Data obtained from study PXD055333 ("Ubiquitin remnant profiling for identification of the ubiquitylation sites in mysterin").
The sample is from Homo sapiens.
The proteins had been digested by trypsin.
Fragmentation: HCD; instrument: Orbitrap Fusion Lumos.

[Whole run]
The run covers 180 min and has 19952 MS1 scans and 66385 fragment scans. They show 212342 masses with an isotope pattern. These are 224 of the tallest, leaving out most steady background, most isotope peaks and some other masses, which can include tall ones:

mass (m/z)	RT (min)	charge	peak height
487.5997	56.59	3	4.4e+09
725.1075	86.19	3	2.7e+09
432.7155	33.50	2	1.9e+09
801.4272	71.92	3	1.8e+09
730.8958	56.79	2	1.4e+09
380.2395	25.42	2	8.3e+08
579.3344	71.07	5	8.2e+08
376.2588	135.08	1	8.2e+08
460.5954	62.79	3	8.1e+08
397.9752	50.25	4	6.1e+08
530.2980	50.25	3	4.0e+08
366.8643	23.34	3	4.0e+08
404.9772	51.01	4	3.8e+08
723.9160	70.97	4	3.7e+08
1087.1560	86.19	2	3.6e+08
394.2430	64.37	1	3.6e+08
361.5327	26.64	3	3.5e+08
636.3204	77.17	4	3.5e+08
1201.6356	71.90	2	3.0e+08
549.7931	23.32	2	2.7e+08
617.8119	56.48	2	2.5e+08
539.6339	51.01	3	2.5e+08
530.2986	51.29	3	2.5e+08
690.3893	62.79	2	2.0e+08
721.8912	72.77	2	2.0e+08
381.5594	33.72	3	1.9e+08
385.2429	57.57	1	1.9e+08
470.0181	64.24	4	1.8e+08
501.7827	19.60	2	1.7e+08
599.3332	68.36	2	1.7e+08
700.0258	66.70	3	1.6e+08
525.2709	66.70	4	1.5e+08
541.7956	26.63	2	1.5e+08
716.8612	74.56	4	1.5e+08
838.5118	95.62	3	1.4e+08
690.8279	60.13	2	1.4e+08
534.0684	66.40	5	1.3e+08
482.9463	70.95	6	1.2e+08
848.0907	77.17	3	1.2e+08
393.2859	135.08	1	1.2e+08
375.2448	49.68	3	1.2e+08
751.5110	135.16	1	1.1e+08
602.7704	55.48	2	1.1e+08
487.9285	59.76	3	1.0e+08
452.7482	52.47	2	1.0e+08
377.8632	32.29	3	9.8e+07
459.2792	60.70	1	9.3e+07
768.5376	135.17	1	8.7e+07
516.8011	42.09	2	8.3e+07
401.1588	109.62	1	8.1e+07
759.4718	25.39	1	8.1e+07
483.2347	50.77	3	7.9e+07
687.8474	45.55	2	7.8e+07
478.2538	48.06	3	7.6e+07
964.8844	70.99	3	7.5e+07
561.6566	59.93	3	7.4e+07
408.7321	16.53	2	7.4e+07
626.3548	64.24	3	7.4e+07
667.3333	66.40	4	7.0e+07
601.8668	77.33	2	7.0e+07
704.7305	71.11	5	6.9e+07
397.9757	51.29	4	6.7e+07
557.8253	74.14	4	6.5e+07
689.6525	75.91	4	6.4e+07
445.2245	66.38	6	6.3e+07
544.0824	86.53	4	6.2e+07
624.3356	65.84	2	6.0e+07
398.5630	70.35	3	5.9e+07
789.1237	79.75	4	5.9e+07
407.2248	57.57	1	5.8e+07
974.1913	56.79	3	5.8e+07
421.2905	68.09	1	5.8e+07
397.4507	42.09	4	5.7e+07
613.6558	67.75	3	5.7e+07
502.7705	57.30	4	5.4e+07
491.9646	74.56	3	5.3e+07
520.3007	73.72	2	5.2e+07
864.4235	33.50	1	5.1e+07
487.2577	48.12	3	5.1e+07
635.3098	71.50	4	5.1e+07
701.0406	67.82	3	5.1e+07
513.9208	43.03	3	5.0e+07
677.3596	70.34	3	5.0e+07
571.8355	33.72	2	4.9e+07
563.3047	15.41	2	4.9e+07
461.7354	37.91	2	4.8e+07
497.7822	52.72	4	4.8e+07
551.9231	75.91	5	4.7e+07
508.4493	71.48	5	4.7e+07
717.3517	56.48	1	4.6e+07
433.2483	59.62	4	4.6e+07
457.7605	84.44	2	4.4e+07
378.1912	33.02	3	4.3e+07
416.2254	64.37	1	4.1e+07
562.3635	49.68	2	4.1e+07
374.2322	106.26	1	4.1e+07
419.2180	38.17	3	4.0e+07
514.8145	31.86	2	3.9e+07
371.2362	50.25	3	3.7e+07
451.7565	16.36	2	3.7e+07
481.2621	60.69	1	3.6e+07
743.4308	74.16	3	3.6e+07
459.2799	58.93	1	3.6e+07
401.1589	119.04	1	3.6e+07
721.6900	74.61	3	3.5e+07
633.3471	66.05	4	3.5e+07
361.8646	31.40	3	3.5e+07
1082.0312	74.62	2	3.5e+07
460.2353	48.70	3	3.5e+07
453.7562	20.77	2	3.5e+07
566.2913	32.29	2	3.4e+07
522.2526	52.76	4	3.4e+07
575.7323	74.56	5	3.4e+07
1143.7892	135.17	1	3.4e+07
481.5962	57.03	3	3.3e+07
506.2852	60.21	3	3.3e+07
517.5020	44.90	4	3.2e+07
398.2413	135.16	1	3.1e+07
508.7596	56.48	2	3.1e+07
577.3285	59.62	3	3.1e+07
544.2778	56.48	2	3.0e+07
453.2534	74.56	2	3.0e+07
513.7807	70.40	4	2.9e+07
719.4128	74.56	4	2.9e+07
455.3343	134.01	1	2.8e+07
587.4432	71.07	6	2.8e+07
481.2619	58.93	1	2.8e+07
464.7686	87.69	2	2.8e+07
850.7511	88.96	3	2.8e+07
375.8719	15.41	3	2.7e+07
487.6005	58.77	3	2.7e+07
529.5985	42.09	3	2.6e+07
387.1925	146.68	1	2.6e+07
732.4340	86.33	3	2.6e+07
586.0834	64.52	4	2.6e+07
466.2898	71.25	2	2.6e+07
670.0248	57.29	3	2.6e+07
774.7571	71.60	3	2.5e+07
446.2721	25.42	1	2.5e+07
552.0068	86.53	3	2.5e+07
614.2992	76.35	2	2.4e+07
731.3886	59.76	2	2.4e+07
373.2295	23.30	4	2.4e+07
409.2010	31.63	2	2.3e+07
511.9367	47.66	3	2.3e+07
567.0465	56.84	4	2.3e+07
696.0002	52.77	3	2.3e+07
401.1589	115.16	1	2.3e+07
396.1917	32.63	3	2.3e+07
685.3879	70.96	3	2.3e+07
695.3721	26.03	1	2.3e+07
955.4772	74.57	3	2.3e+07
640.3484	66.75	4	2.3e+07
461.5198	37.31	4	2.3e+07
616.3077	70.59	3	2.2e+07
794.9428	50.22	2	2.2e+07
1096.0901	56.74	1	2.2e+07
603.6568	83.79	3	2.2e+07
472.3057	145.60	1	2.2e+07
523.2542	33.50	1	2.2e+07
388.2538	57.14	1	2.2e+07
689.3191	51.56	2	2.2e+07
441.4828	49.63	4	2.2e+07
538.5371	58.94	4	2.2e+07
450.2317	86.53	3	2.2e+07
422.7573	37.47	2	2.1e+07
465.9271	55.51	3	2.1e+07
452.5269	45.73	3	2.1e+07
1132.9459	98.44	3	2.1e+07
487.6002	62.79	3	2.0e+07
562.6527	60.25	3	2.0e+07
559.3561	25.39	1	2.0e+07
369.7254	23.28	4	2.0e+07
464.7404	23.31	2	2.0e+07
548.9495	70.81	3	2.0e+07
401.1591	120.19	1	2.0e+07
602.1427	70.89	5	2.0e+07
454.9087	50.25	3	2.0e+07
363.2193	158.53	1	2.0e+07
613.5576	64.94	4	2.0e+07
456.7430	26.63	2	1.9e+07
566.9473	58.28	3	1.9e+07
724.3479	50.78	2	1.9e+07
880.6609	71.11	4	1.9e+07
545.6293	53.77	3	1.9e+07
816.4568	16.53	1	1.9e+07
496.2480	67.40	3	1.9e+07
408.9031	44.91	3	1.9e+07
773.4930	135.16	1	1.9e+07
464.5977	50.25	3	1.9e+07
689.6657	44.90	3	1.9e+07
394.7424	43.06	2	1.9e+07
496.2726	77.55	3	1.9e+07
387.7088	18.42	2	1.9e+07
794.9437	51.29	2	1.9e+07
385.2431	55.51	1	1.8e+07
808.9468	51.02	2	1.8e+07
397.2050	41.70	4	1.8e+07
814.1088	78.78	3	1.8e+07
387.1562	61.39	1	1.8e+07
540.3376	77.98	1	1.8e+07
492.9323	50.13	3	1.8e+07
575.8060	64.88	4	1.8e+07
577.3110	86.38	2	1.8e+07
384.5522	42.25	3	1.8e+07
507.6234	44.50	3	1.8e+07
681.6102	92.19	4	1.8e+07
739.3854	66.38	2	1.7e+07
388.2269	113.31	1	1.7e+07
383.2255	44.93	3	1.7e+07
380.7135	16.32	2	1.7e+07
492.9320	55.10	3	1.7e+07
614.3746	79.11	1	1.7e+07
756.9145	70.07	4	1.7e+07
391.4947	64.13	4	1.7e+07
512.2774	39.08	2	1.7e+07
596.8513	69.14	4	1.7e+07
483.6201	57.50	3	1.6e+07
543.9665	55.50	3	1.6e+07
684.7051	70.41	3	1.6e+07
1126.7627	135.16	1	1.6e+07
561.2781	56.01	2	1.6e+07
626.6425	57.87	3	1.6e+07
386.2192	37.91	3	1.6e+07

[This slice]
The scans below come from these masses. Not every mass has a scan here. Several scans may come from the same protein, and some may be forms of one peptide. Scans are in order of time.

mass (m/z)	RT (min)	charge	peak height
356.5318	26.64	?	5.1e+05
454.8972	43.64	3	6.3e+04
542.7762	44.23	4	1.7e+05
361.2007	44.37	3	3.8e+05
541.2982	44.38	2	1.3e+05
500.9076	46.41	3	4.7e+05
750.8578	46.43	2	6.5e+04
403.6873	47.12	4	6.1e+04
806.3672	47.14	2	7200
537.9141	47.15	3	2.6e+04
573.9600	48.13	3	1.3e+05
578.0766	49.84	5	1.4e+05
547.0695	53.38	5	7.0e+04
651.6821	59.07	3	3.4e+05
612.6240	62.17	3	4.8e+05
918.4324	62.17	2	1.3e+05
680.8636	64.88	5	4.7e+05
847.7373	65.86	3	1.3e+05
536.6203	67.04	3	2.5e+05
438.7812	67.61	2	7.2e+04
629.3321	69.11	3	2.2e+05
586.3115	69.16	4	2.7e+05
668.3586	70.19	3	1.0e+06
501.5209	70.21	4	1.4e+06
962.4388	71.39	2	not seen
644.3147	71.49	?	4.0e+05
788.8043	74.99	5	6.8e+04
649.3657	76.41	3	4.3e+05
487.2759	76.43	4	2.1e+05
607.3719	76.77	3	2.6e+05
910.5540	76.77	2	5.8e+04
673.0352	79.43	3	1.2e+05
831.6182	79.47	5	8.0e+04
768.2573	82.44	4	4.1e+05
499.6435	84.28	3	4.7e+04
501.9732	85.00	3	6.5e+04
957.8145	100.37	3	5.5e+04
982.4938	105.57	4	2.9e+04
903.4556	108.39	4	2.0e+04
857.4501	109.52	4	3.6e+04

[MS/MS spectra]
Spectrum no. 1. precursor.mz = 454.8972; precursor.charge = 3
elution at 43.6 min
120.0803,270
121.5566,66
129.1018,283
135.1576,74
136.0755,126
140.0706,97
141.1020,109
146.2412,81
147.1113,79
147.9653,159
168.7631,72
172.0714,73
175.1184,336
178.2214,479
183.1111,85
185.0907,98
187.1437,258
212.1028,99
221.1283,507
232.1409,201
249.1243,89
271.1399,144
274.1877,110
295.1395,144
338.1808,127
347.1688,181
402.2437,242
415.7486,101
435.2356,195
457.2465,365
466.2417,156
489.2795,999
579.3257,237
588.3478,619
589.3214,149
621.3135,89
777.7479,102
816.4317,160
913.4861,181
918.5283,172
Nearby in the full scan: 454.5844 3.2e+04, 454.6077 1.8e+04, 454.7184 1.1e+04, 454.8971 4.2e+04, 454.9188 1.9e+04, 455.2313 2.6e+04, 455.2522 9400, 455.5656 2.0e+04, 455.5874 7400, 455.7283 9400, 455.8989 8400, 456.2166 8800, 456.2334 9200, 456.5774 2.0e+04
Fragment annotation:
y1 175.1184
y2 232.1409
y3 347.1688
y6 816.4317
y7 913.4861
y7++ 457.2465
b2 249.1243
a2 221.1283
imm F 120.0803
Peptide call: TFNSPNLK[GG]DGR
Reliability: 99%
Other candidates: -

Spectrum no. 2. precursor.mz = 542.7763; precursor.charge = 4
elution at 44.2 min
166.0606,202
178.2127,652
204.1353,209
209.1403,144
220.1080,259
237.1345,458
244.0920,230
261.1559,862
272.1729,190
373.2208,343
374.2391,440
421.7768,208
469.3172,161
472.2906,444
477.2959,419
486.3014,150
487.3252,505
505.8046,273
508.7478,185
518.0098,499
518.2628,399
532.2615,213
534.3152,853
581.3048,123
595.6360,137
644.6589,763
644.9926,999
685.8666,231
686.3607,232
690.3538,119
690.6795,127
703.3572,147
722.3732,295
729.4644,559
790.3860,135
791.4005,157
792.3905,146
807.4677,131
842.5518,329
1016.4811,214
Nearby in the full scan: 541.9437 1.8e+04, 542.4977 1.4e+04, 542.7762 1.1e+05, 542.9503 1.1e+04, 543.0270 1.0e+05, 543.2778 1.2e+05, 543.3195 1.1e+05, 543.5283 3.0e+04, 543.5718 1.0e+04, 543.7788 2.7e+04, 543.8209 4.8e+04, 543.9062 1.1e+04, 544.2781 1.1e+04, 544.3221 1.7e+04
Fragment annotation:
y2 272.1729
y3 373.2208
y4 472.2906
y6 703.3572
y7 790.3860
y9 1016.4811
y9++ 508.7478
y12++ 722.3732
y15+++ 595.6360
y16+++ 644.6589
y17+++ 690.3538
y17++++ 518.0098
b2 237.1345
a2 209.1403
y17++++ 13C 518.2628
y16+++ 13C 644.9926
Peptide call: VHFGFHK[GG]GKPESC[Carbamidomethyl]AVTPR
Reliability: 60%
Other candidates: VHFGFHKGK[GG]PESC[Carbamidomethyl]AVTPR, 40%

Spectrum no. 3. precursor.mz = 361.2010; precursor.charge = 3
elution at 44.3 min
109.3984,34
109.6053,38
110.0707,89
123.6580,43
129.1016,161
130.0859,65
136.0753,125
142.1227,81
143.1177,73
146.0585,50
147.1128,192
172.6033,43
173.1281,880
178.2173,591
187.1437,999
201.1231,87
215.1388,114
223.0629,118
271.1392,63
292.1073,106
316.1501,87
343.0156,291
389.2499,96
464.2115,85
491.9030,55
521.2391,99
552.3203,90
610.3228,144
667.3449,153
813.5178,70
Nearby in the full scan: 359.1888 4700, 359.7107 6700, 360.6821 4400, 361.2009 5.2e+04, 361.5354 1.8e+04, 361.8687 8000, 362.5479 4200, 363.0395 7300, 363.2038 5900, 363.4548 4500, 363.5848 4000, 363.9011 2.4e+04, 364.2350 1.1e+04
Fragment annotation:
y1 147.1128
y2 389.2499
y3 552.3203
y4 667.3449
b2 215.1388
y1-H2O 129.1016
y1-NH3 130.0859
a2 187.1437
internal SLD 316.1501
internal DYK[GG] 521.2391
imm Y 136.0753
Peptide call: TISLDYK[GG]K
Reliability: 99%
Other candidates: -

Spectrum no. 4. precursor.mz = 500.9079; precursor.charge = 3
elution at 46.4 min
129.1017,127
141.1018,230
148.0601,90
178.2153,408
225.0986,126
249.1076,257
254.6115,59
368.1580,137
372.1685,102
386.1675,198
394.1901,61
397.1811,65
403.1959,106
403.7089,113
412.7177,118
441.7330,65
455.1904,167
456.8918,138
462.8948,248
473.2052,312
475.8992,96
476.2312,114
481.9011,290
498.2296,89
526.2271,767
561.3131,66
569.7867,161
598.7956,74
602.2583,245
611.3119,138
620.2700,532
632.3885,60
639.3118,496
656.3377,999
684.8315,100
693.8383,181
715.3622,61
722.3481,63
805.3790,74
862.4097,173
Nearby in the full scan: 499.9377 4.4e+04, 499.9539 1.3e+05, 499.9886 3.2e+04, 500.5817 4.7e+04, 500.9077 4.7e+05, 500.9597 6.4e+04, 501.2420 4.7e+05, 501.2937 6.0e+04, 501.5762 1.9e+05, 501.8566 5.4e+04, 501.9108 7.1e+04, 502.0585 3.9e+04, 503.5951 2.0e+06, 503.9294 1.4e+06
Fragment annotation:
y1 148.0601
y2 249.1076
y3 386.1675
y4 473.2052
y5 620.2700
y6 862.4097
b3 397.1811
b4 526.2271
b5 639.3118
y3-H2O 368.1580
y4-H2O 455.1904
y5-H2O 602.2583
b4-H2O++ 254.6115
a4 498.2296
a5 611.3119
internal SH 225.0986
internal FSH 372.1685
Peptide call: [Gln->pyro-Glu]-QREEIK[GG]FSHTE
Reliability: 99%
Other candidates: -

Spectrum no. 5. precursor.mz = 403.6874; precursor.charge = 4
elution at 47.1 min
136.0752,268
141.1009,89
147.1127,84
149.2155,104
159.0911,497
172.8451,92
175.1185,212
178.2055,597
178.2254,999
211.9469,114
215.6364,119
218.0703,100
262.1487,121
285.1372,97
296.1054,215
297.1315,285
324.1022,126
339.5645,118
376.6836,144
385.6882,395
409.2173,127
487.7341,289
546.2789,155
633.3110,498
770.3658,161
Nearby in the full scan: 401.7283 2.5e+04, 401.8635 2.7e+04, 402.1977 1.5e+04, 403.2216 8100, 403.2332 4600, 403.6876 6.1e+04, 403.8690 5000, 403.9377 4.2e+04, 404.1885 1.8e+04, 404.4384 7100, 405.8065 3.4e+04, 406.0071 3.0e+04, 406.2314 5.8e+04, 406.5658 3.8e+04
Fragment annotation:
y1 175.1185
y2 262.1487
y3 409.2173
y4 546.2789
y5 633.3110
y6 770.3658
y6++ 385.6882
y8++ 487.7341
y6-H2O++ 376.6836
internal C[Carbamidomethyl]Y-CO 296.1054
internal C[Carbamidomethyl]Y 324.1022
imm Y 136.0752
imm W 159.0911
Peptide call: KC[Carbamidomethyl]YWGFHSHFSR
Reliability: 99%
Other candidates: -

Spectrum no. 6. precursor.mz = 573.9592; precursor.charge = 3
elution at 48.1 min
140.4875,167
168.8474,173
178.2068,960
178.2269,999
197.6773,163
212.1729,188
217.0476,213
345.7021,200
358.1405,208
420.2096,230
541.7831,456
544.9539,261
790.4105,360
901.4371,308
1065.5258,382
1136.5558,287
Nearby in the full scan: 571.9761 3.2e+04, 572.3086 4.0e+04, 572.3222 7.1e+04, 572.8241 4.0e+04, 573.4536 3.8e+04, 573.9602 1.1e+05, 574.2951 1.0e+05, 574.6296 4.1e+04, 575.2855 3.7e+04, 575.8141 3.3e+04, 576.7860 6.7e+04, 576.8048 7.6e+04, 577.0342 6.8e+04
Fragment annotation:
y4 420.2096
y6 790.4105
y8 1065.5258
y9 1136.5558
y7-NH3 901.4371
Peptide call: LDNQLAFQQK[GG]DASK
Reliability: 90%
Other candidates: -

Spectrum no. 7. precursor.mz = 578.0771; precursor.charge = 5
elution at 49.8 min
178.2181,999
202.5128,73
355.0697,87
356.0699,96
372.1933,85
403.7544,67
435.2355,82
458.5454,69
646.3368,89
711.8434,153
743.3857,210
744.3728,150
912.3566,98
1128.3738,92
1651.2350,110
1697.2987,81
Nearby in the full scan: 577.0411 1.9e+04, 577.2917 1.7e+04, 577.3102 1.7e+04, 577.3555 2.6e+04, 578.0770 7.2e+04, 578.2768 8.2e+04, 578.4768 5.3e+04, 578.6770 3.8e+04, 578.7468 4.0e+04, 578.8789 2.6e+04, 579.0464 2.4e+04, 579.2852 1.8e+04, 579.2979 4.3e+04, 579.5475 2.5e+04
Fragment annotation:
y3 435.2355
y6 646.3368
y7 743.3857
y7++ 372.1933
b8 912.3566
Peptide call: VGNDTHC[Carbamidomethyl]QPTK[GG]IGC[Carbamidomethyl]NHPLPGPGPYR
Reliability: 60%
Other candidates: -

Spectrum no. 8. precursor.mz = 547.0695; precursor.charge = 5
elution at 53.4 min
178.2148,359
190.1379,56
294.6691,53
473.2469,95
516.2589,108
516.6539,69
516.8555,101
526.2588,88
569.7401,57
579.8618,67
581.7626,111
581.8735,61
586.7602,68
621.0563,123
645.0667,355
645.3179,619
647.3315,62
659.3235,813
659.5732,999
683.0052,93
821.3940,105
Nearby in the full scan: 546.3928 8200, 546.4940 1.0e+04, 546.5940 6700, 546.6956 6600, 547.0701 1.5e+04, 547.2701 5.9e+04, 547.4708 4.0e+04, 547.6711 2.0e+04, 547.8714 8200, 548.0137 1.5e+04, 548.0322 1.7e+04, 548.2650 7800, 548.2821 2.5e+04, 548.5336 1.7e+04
Fragment annotation:
y11++ 659.3235
b7 821.3940
y8-NH3++ 473.2469
Peptide call: DC[Carbamidomethyl]LTLFAGDPGLGPEEPRAAM[Oxidation]GK[GG]AK
Reliability: 40%
Other candidates: DC[Carbamidomethyl]LTLFAGDPGLGPEEPRAAM[Oxidation]GKAK[GG], 20%

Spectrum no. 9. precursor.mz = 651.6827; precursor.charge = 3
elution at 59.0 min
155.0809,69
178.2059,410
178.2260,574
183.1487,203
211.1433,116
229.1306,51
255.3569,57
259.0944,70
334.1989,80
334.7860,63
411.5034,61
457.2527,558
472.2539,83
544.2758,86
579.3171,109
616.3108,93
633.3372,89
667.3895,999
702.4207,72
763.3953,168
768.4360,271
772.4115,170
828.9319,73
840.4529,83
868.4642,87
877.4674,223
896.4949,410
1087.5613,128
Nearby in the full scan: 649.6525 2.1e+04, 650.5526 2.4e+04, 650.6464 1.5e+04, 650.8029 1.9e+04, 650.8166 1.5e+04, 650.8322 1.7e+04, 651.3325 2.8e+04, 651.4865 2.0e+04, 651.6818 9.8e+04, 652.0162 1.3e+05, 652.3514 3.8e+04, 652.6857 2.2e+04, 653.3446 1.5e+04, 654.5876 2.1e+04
Fragment annotation:
y4 457.2527
y4++ 229.1306
y6 667.3895
y6++ 334.1989
y7 768.4360
y9 896.4949
y15++ 772.4115
y17++ 877.4674
y15-H2O++ 763.3953
y17-H2O++ 868.4642
internal PL-CO 183.1487
internal PL 211.1433
internal K[GG]GAT 472.2539
Peptide call: AGAPLGGSGFK[GG]GATPLPQGR
Reliability: 90%
Other candidates: -

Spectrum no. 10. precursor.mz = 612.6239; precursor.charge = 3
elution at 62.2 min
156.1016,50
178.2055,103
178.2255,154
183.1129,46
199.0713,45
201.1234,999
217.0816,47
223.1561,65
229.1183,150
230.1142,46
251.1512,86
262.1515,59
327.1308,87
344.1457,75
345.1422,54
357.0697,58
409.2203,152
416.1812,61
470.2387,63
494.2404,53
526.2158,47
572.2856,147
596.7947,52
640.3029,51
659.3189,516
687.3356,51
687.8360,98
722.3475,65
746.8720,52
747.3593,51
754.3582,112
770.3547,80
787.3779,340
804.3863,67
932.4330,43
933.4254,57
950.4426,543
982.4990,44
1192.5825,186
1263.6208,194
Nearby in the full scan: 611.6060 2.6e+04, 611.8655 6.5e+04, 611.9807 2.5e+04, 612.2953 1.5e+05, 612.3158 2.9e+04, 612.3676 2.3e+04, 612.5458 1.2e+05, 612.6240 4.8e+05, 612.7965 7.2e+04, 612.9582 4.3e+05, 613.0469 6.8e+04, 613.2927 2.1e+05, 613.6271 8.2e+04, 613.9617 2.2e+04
Fragment annotation:
y2 262.1515
y3 409.2203
y4 572.2856
y5 659.3189
y6 787.3779
y7 950.4426
y8 1192.5825
y8++ 596.7947
y9 1263.6208
y11++ 746.8720
y12++ 804.3863
b2 229.1183
b3 344.1457
y6-NH3 770.3547
y7-H2O 932.4330
y10-H2O++ 687.3356
y10-NH3++ 687.8360
a2 201.1234
internal DT-H2O 199.0713
internal DT 217.0816
internal TQ 230.1142
internal DTQ-H2O 327.1308
internal DTQ 345.1422
internal DTQA 416.1812
Peptide call: DIDTQAK[GG]YQSYFSR
Reliability: 99%
Other candidates: -

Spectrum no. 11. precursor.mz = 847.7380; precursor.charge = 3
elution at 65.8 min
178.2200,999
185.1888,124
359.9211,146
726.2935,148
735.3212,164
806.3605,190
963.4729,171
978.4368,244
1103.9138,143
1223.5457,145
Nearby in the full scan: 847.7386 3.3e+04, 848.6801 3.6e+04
Fragment annotation:
y6 735.3212
y7 806.3605
y9 978.4368
y12 1223.5457
Peptide call: AIK[GG]QMFGPFPSSSATAAC[Carbamidomethyl]NATNR
Reliability: 60%
Other candidates: -

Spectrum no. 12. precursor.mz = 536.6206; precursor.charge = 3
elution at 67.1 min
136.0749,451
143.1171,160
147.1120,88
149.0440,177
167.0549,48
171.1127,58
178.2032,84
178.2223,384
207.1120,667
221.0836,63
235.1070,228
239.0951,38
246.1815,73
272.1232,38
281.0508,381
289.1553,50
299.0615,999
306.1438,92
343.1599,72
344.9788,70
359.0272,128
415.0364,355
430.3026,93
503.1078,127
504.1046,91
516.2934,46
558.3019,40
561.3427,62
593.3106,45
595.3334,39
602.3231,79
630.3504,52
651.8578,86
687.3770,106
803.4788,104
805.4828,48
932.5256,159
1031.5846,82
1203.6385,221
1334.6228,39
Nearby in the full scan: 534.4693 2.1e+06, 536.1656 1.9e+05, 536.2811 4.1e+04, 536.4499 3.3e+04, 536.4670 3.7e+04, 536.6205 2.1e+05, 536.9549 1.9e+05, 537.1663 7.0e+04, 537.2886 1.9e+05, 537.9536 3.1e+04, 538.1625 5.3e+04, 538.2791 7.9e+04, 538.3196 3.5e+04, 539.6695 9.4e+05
Fragment annotation:
y1 147.1120
y2 246.1815
y4 430.3026
y5 561.3427
y6 803.4788
y7 932.5256
y8 1031.5846
y8++ 516.2934
y10 1203.6385
y10++ 602.3231
y11++ 651.8578
y12++ 687.3770
b2 235.1070
b3 306.1438
y10-H2O++ 593.3106
a2 207.1120
internal AV-CO 143.1171
internal AV 171.1127
internal VGD 272.1232
internal AVGD 343.1599
internal K[GG]MAL 558.3019
imm Y 136.0749
Peptide call: AYAVGDVEK[GG]MALVK
Reliability: 99%
Other candidates: -

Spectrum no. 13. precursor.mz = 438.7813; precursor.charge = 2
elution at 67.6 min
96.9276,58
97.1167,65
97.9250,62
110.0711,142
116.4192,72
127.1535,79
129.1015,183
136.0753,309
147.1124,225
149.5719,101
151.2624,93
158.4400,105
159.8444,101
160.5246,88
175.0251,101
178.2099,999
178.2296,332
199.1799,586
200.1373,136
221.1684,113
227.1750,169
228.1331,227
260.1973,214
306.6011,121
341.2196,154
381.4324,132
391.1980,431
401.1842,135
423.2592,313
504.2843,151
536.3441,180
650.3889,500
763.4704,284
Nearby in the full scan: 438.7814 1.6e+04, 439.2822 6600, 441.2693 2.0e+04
Fragment annotation:
y1 147.1124
y2 260.1973
y3 423.2592
y4 536.3441
y5 650.3889
y6 763.4704
b2 227.1750
b3 341.2196
y1-H2O 129.1015
a2 199.1799
internal LN-CO 200.1373
internal LN 228.1331
internal NLY 391.1980
internal LNLY 504.2843
imm Y 136.0753
Peptide call: LLNLYIK
Reliability: 95%
Other candidates: -

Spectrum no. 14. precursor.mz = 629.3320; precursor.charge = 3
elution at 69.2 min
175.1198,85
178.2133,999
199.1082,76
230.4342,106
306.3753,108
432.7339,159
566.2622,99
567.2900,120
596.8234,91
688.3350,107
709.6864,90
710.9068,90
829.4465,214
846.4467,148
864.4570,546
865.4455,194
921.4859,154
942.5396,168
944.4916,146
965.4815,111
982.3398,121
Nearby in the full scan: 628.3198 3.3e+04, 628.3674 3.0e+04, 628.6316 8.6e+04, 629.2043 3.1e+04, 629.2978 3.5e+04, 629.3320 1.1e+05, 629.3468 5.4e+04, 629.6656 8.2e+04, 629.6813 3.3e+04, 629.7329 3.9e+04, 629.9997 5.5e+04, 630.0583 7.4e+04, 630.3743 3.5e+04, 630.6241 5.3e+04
Fragment annotation:
y1 175.1198
y4 567.2900
y7 864.4570
y7++ 432.7339
b7 921.4859
y7-H2O 846.4467
Peptide call: K[GG]VPSFTFTPTVTYQR
Reliability: 90%
Other candidates: -

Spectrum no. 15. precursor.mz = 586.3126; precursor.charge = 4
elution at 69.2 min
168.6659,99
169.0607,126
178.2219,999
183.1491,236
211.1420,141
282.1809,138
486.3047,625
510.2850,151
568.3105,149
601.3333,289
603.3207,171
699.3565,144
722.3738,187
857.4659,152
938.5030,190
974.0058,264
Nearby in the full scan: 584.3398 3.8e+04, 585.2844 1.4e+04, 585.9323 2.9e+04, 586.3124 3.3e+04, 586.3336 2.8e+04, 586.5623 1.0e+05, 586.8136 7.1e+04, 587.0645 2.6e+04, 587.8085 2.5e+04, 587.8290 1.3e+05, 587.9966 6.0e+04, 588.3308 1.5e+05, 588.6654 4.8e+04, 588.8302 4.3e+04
Fragment annotation:
y4 486.3047
y5 601.3333
y15++ 938.5030
y16++ 974.0058
b2-NH3 169.0607
internal PLA 282.1809
Peptide call: ANPLAYGISHK[GG]AYQIDPTLR
Reliability: 60%
Other candidates: -

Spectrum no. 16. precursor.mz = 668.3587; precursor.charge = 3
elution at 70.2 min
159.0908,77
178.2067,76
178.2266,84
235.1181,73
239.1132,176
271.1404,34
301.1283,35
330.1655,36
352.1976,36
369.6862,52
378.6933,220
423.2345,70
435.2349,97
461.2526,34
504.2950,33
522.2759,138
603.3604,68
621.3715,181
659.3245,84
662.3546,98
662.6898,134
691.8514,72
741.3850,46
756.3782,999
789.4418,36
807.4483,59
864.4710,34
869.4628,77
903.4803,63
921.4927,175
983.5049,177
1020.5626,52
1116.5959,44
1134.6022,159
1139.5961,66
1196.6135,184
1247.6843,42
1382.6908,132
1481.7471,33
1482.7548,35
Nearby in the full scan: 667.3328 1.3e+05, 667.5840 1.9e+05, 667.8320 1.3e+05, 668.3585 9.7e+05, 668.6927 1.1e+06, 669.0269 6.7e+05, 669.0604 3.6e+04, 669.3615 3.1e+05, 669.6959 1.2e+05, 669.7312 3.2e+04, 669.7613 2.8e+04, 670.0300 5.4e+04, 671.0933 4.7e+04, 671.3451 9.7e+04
Fragment annotation:
y3 435.2349
y5 659.3245
y5++ 330.1655
y6 756.3782
y6++ 378.6933
y7 869.4628
y8 983.5049
y10 1139.5961
y11 1196.6135
y12 1382.6908
y12++ 691.8514
y13++ 741.3850
b2 239.1132
b3 352.1976
b4 423.2345
b6 621.3715
b7 807.4483
b8 864.4710
b9 921.4927
b9++ 461.2526
b10 1020.5626
b11 1134.6022
b12 1247.6843
y6-H2O++ 369.6862
b5-H2O 504.2950
b6-H2O 603.3604
b7-H2O 789.4418
b9-H2O 903.4803
b11-H2O 1116.5959
p-H2O+++ 662.3546
internal PH 235.1181
internal GVN 271.1404
internal WGG 301.1283
imm W 159.0908
p-H2O+++ 13C 662.6898
Peptide call: HTIAVVWGGVNIPHSPYR
Reliability: 99%
Other candidates: -

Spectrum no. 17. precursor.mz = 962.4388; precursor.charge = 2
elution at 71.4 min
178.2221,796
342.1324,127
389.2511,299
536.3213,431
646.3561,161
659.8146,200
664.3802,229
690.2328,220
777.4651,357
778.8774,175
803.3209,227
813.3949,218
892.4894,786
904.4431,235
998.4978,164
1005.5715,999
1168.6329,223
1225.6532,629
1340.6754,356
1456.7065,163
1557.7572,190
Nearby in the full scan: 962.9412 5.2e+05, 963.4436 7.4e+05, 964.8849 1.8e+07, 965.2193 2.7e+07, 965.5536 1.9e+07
Fragment annotation: none made
Peptide call: none found

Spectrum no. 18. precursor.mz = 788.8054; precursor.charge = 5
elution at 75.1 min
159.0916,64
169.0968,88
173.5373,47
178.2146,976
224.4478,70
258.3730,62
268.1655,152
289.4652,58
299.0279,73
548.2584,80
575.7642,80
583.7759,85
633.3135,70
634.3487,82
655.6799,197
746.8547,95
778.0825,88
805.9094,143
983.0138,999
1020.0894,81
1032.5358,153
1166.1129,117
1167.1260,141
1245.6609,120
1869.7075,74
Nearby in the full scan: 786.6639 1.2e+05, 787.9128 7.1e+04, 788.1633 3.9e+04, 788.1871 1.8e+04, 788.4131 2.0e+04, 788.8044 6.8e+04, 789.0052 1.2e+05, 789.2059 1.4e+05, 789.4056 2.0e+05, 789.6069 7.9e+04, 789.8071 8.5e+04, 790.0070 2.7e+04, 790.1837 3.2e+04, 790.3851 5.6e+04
Fragment annotation:
y5 634.3487
y10 1245.6609
y13++ 805.9094
y17++ 983.0138
y17+++ 655.6799
y18++ 1032.5358
y21++ 1166.1129
b10++ 548.2584
b11++ 583.7759
b12++ 633.3135
internal AP 169.0968
internal PAV 268.1655
imm W 159.0916
Peptide call: INNAHTIGC[Carbamidomethyl]NAVSWAPAVVPGSLIDHPSGQK[GG]PNYIK
Reliability: 80%
Other candidates: INNAHTIGC[Carbamidomethyl]NAVSWAPAVVPGSLIDHPSGQKPNYIK[GG], 5%

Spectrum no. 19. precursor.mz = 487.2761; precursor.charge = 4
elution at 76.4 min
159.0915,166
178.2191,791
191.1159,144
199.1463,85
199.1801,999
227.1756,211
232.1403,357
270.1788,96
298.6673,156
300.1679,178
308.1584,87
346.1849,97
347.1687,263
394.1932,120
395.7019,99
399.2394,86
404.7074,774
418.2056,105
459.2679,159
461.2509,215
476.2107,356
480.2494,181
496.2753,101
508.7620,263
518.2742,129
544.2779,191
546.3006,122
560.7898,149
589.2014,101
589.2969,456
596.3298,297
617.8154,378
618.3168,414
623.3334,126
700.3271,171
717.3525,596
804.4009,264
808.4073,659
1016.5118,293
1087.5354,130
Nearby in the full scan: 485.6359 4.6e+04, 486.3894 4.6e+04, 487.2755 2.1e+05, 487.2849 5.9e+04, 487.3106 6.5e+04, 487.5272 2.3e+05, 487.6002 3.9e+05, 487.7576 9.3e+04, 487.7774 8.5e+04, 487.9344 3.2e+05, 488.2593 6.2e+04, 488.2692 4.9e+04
Fragment annotation:
y3 346.1849
y4 459.2679
y5 596.3298
y5++ 298.6673
y7 808.4073
y7++ 404.7074
y8++ 461.2509
y10++ 546.3006
y7-H2O++ 395.7019
b5-H2O 496.2753
Peptide call: ETLLGK[GG]VVALPDHLGNR
Reliability: 90%
Other candidates: -

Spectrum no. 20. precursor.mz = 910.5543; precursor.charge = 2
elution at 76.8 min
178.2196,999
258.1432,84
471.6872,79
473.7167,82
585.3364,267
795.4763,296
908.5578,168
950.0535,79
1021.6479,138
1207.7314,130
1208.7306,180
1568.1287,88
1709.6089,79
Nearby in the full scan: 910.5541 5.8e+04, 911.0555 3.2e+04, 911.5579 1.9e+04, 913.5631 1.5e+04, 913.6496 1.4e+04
Fragment annotation:
y5 585.3364
y7 795.4763
y8 908.5578
y9 1021.6479
y11 1207.7314
b3 258.1432
y11 13C 1208.7306
Peptide call: GVTIK[GG]SVILPLPQNVK
Reliability: 90%
Other candidates: -

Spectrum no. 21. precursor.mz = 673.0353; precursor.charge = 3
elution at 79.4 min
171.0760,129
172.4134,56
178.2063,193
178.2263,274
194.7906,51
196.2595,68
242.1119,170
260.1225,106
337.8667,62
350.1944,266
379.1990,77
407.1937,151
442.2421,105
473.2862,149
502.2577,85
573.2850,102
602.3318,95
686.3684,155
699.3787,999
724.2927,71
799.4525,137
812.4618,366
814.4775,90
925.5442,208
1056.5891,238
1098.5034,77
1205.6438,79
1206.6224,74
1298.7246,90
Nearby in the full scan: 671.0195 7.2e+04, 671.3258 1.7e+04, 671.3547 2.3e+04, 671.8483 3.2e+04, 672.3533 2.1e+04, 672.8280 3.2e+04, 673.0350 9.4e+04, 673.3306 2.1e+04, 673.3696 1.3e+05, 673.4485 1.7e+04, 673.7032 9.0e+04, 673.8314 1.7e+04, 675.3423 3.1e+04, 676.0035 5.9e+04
Fragment annotation:
y4 473.2862
y5 602.3318
y6 699.3787
y6++ 350.1944
y7 812.4618
y8 925.5442
y9 1056.5891
y10 1298.7246
b3 260.1225
b4 407.1937
b11 1205.6438
b2-H2O 171.0760
b3-H2O 242.1119
b5-H2O 502.2577
a4 379.1990
internal AGAK[GG] 442.2421
Peptide call: TSAFIAGAK[GG]MILPEGIQR
Reliability: 99%
Other candidates: -

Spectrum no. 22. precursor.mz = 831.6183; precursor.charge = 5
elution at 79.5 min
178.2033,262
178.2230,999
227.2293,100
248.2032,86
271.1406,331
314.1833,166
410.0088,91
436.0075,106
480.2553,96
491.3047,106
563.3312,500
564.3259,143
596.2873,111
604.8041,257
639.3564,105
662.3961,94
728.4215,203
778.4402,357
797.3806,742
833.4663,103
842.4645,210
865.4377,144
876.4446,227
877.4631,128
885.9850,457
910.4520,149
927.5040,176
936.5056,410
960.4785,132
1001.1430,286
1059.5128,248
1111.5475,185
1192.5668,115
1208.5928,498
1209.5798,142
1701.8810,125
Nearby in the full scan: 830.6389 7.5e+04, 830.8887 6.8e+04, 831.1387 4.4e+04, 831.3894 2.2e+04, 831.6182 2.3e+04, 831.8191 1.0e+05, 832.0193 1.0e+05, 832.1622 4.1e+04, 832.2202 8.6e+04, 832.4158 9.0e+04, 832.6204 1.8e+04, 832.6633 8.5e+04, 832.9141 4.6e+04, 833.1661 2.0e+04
Fragment annotation:
y5 563.3312
y6 662.3961
y15++ 778.4402
y16++ 842.4645
y17++ 885.9850
y18++ 936.5056
b7 876.4446
b20++ 1192.5668
y16-H2O++ 833.4663
y17-NH3++ 877.4631
y18-H2O++ 927.5040
Peptide call: LYKDDQLLDDGK[GG]TLGEC[Carbamidomethyl]GFTSQTARPQAPATVGLAFR
Reliability: 55%
Other candidates: -

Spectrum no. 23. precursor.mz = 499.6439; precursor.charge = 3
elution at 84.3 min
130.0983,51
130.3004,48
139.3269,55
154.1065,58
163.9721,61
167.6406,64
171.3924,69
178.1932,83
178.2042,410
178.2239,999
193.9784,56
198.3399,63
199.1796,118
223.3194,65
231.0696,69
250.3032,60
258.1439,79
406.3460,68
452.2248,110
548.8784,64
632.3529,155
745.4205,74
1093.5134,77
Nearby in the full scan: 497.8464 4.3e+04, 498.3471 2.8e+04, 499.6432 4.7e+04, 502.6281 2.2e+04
Fragment annotation:
y4 632.3529
y5 745.4205
a2 199.1796
Peptide call: LIALLEVLSQK[GG]R
Reliability: 60%
Other candidates: -

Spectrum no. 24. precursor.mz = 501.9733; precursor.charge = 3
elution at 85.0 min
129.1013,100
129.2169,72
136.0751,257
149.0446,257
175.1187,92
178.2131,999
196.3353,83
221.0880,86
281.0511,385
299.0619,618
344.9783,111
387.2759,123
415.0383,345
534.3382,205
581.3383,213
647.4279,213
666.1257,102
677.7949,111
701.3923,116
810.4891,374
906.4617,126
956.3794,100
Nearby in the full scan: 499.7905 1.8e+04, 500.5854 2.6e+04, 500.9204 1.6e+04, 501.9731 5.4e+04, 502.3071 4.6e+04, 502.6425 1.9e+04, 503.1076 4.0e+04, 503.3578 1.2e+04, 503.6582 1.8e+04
Fragment annotation:
y1 175.1187
y3 387.2759
y4 534.3382
y5 647.4279
y6 810.4891
b6 581.3383
imm Y 136.0751
Peptide call: GLKPNAIYLFLVR
Reliability: 99%
Other candidates: -

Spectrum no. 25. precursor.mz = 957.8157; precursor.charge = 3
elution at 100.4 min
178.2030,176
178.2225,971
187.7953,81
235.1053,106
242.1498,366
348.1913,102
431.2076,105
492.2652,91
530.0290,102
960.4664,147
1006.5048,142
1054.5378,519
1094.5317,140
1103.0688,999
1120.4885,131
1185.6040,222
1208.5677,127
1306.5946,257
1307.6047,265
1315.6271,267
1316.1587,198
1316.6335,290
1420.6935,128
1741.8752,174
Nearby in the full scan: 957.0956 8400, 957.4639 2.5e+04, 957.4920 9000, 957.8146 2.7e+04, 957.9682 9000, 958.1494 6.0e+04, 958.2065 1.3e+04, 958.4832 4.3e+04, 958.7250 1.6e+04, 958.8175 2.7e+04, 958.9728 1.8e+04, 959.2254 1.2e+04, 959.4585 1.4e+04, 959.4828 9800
Fragment annotation:
y14 1741.8752
y18++ 1054.5378
y19++ 1103.0688
y22++ 1315.6271
b2 242.1498
Peptide call: LQFDYPPPATPHC[Carbamidomethyl]TAFWLLVDLNR
Reliability: 60%
Other candidates: -

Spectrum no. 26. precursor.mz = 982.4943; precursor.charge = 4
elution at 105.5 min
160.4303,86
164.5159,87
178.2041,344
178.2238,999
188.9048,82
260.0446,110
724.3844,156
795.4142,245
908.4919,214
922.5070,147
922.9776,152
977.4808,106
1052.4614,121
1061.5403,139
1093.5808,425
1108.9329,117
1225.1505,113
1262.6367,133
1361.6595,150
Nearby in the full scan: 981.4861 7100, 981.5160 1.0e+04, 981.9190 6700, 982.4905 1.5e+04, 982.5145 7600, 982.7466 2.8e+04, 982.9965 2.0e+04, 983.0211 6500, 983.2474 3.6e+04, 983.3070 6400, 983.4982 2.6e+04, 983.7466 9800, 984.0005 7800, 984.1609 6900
Fragment annotation:
y5 724.3844
y6 795.4142
y7 908.4919
y9 1093.5808
b11 1262.6367
b16++ 922.9776
Peptide call: IPYSEPMPLSFEEKPVYIQDLDEIGQLAFK[GG]GMK
Reliability: 55%
Other candidates: -

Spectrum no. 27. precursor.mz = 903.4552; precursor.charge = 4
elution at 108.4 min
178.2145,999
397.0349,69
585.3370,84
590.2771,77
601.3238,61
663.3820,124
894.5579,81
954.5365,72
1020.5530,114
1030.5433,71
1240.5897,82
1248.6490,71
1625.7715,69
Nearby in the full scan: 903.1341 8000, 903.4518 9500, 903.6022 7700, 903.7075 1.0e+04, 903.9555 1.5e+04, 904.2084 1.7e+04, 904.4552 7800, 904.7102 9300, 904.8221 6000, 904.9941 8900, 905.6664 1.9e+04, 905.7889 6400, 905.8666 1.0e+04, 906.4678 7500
Fragment annotation:
y6 663.3820
y9 1020.5530
y11 1248.6490
b5 590.2771
Peptide call: IPYSEPMPLSFEEK[GG]PVYIQDLDEIGQLAFK
Reliability: 60%
Other candidates: -

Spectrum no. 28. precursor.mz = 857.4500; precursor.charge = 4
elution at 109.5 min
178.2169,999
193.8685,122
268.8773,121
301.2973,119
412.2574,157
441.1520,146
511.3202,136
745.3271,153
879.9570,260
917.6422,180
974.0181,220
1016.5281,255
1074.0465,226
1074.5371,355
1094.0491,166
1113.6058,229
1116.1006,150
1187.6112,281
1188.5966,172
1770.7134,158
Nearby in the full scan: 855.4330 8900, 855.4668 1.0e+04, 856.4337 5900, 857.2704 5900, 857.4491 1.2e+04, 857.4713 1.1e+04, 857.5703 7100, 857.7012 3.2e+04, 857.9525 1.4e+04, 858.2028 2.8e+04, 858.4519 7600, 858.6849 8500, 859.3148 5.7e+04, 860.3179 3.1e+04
Fragment annotation:
y15++ 879.9570
y18++ 1016.5281
y19++ 1074.0465
y22++ 1187.6112
b4 412.2574
b5 511.3202
Peptide call: VLQAVVDSLQGGLDSSVSFVSQVLGK[GG]AC[Carbamidomethyl]VHGR
Reliability: 60%
Other candidates: -

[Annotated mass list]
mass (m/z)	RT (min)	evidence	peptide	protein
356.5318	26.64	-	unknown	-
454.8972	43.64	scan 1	TFNSPNLK[GG]DGR	ROBO1
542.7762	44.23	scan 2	VHFGFHK[GG]GKPESC[Carbamidomethyl]AVTPR (site uncertain)	ASCC3
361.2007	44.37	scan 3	TISLDYK[GG]K	ASCC3
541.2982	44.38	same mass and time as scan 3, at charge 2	TISLDYK[GG]K	ASCC3
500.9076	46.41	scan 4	[Gln->pyro-Glu]-QREEIK[GG]FSHTE	MFSD1
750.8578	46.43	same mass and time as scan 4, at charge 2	[Gln->pyro-Glu]-QREEIK[GG]FSHTE	MFSD1
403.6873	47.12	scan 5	KC[Carbamidomethyl]YWGFHSHFSR	CLASP1
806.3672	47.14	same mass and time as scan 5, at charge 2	KC[Carbamidomethyl]YWGFHSHFSR	CLASP1
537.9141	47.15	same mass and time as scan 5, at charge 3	KC[Carbamidomethyl]YWGFHSHFSR	CLASP1
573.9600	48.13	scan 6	LDNQLAFQQK[GG]DASK	PIBF1
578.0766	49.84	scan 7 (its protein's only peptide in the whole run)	VGNDTHC[Carbamidomethyl]QPTK[GG]IGC[Carbamidomethyl]NHPLPGPGPYR (uncertain)	UPK3BL1, if the peptide is right (rests on one peptide)
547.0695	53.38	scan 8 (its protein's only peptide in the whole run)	DC[Carbamidomethyl]LTLFAGDPGLGPEEPRAAM[Oxidation]GK[GG]AK (only a guess)	STRCP1, if the peptide is right (rests on one peptide)
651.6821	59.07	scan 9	AGAPLGGSGFK[GG]GATPLPQGR	PRRT4
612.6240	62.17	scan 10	DIDTQAK[GG]YQSYFSR	MYSM1
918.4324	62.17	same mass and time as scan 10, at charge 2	DIDTQAK[GG]YQSYFSR	MYSM1
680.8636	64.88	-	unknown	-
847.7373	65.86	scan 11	AIK[GG]QMFGPFPSSSATAAC[Carbamidomethyl]NATNR (uncertain)	ASCC3, if the peptide is right
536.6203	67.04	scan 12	AYAVGDVEK[GG]MALVK	CDC23
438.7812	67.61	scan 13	LLNLYIK	CLASP1 (or a close relative)
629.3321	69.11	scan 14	K[GG]VPSFTFTPTVTYQR	ROBO1
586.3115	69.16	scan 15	ANPLAYGISHK[GG]AYQIDPTLR (uncertain)	ASCC3, if the peptide is right
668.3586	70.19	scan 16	HTIAVVWGGVNIPHSPYR	FLNB
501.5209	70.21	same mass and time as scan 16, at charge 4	HTIAVVWGGVNIPHSPYR	FLNB
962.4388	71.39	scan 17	unknown	-
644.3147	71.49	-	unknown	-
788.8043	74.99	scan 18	INNAHTIGC[Carbamidomethyl]NAVSWAPAVVPGSLIDHPSGQK[GG]PNYIK (site uncertain)	SEC13
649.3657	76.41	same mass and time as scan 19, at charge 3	ETLLGK[GG]VVALPDHLGNR	TELO2
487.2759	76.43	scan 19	ETLLGK[GG]VVALPDHLGNR	TELO2
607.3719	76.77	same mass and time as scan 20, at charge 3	GVTIK[GG]SVILPLPQNVK	CDC123
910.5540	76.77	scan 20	GVTIK[GG]SVILPLPQNVK	CDC123
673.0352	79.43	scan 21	TSAFIAGAK[GG]MILPEGIQR	ASCC3
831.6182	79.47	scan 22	LYKDDQLLDDGK[GG]TLGEC[Carbamidomethyl]GFTSQTARPQAPATVGLAFR (uncertain)	ELOB, if the peptide is right
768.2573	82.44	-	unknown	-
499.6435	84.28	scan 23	LIALLEVLSQK[GG]R (uncertain)	FLNB (or a close relative), if the peptide is right
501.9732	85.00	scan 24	GLKPNAIYLFLVR	ROBO1
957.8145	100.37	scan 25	LQFDYPPPATPHC[Carbamidomethyl]TAFWLLVDLNR (uncertain)	COIL, if the peptide is right
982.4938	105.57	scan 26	IPYSEPMPLSFEEKPVYIQDLDEIGQLAFK[GG]GMK (uncertain)	ASCC3, if the peptide is right
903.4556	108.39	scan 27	IPYSEPMPLSFEEK[GG]PVYIQDLDEIGQLAFK (uncertain)	ASCC3, if the peptide is right
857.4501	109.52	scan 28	VLQAVVDSLQGGLDSSVSFVSQVLGK[GG]AC[Carbamidomethyl]VHGR (uncertain)	TELO2, if the peptide is right

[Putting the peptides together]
- Scans 1, 14 and 24: 3 peptides of Roundabout homolog 1 (ROBO1, Q9Y6N7). These scans cover residues 623-635, 937-951 and 1052-1062 of its 1651 residues.
- Scans 2, 3 and 21: 3 peptides of Activating signal cointegrator 1 complex subunit 3 (ASCC3, Q8N3C0). These scans cover residues 191-198, 415-432 and 2089-2106 of its 2202 residues. Scans 11, 15, 26 and 27 may belong here too.
- Scans 5 and 13: 2 peptides of CLIP-associating protein 1 (CLASP1, Q7Z460). These scans cover residues 508-519 and 1513-1519 of its 1538 residues. 1 of the peptides could also come from a close relative.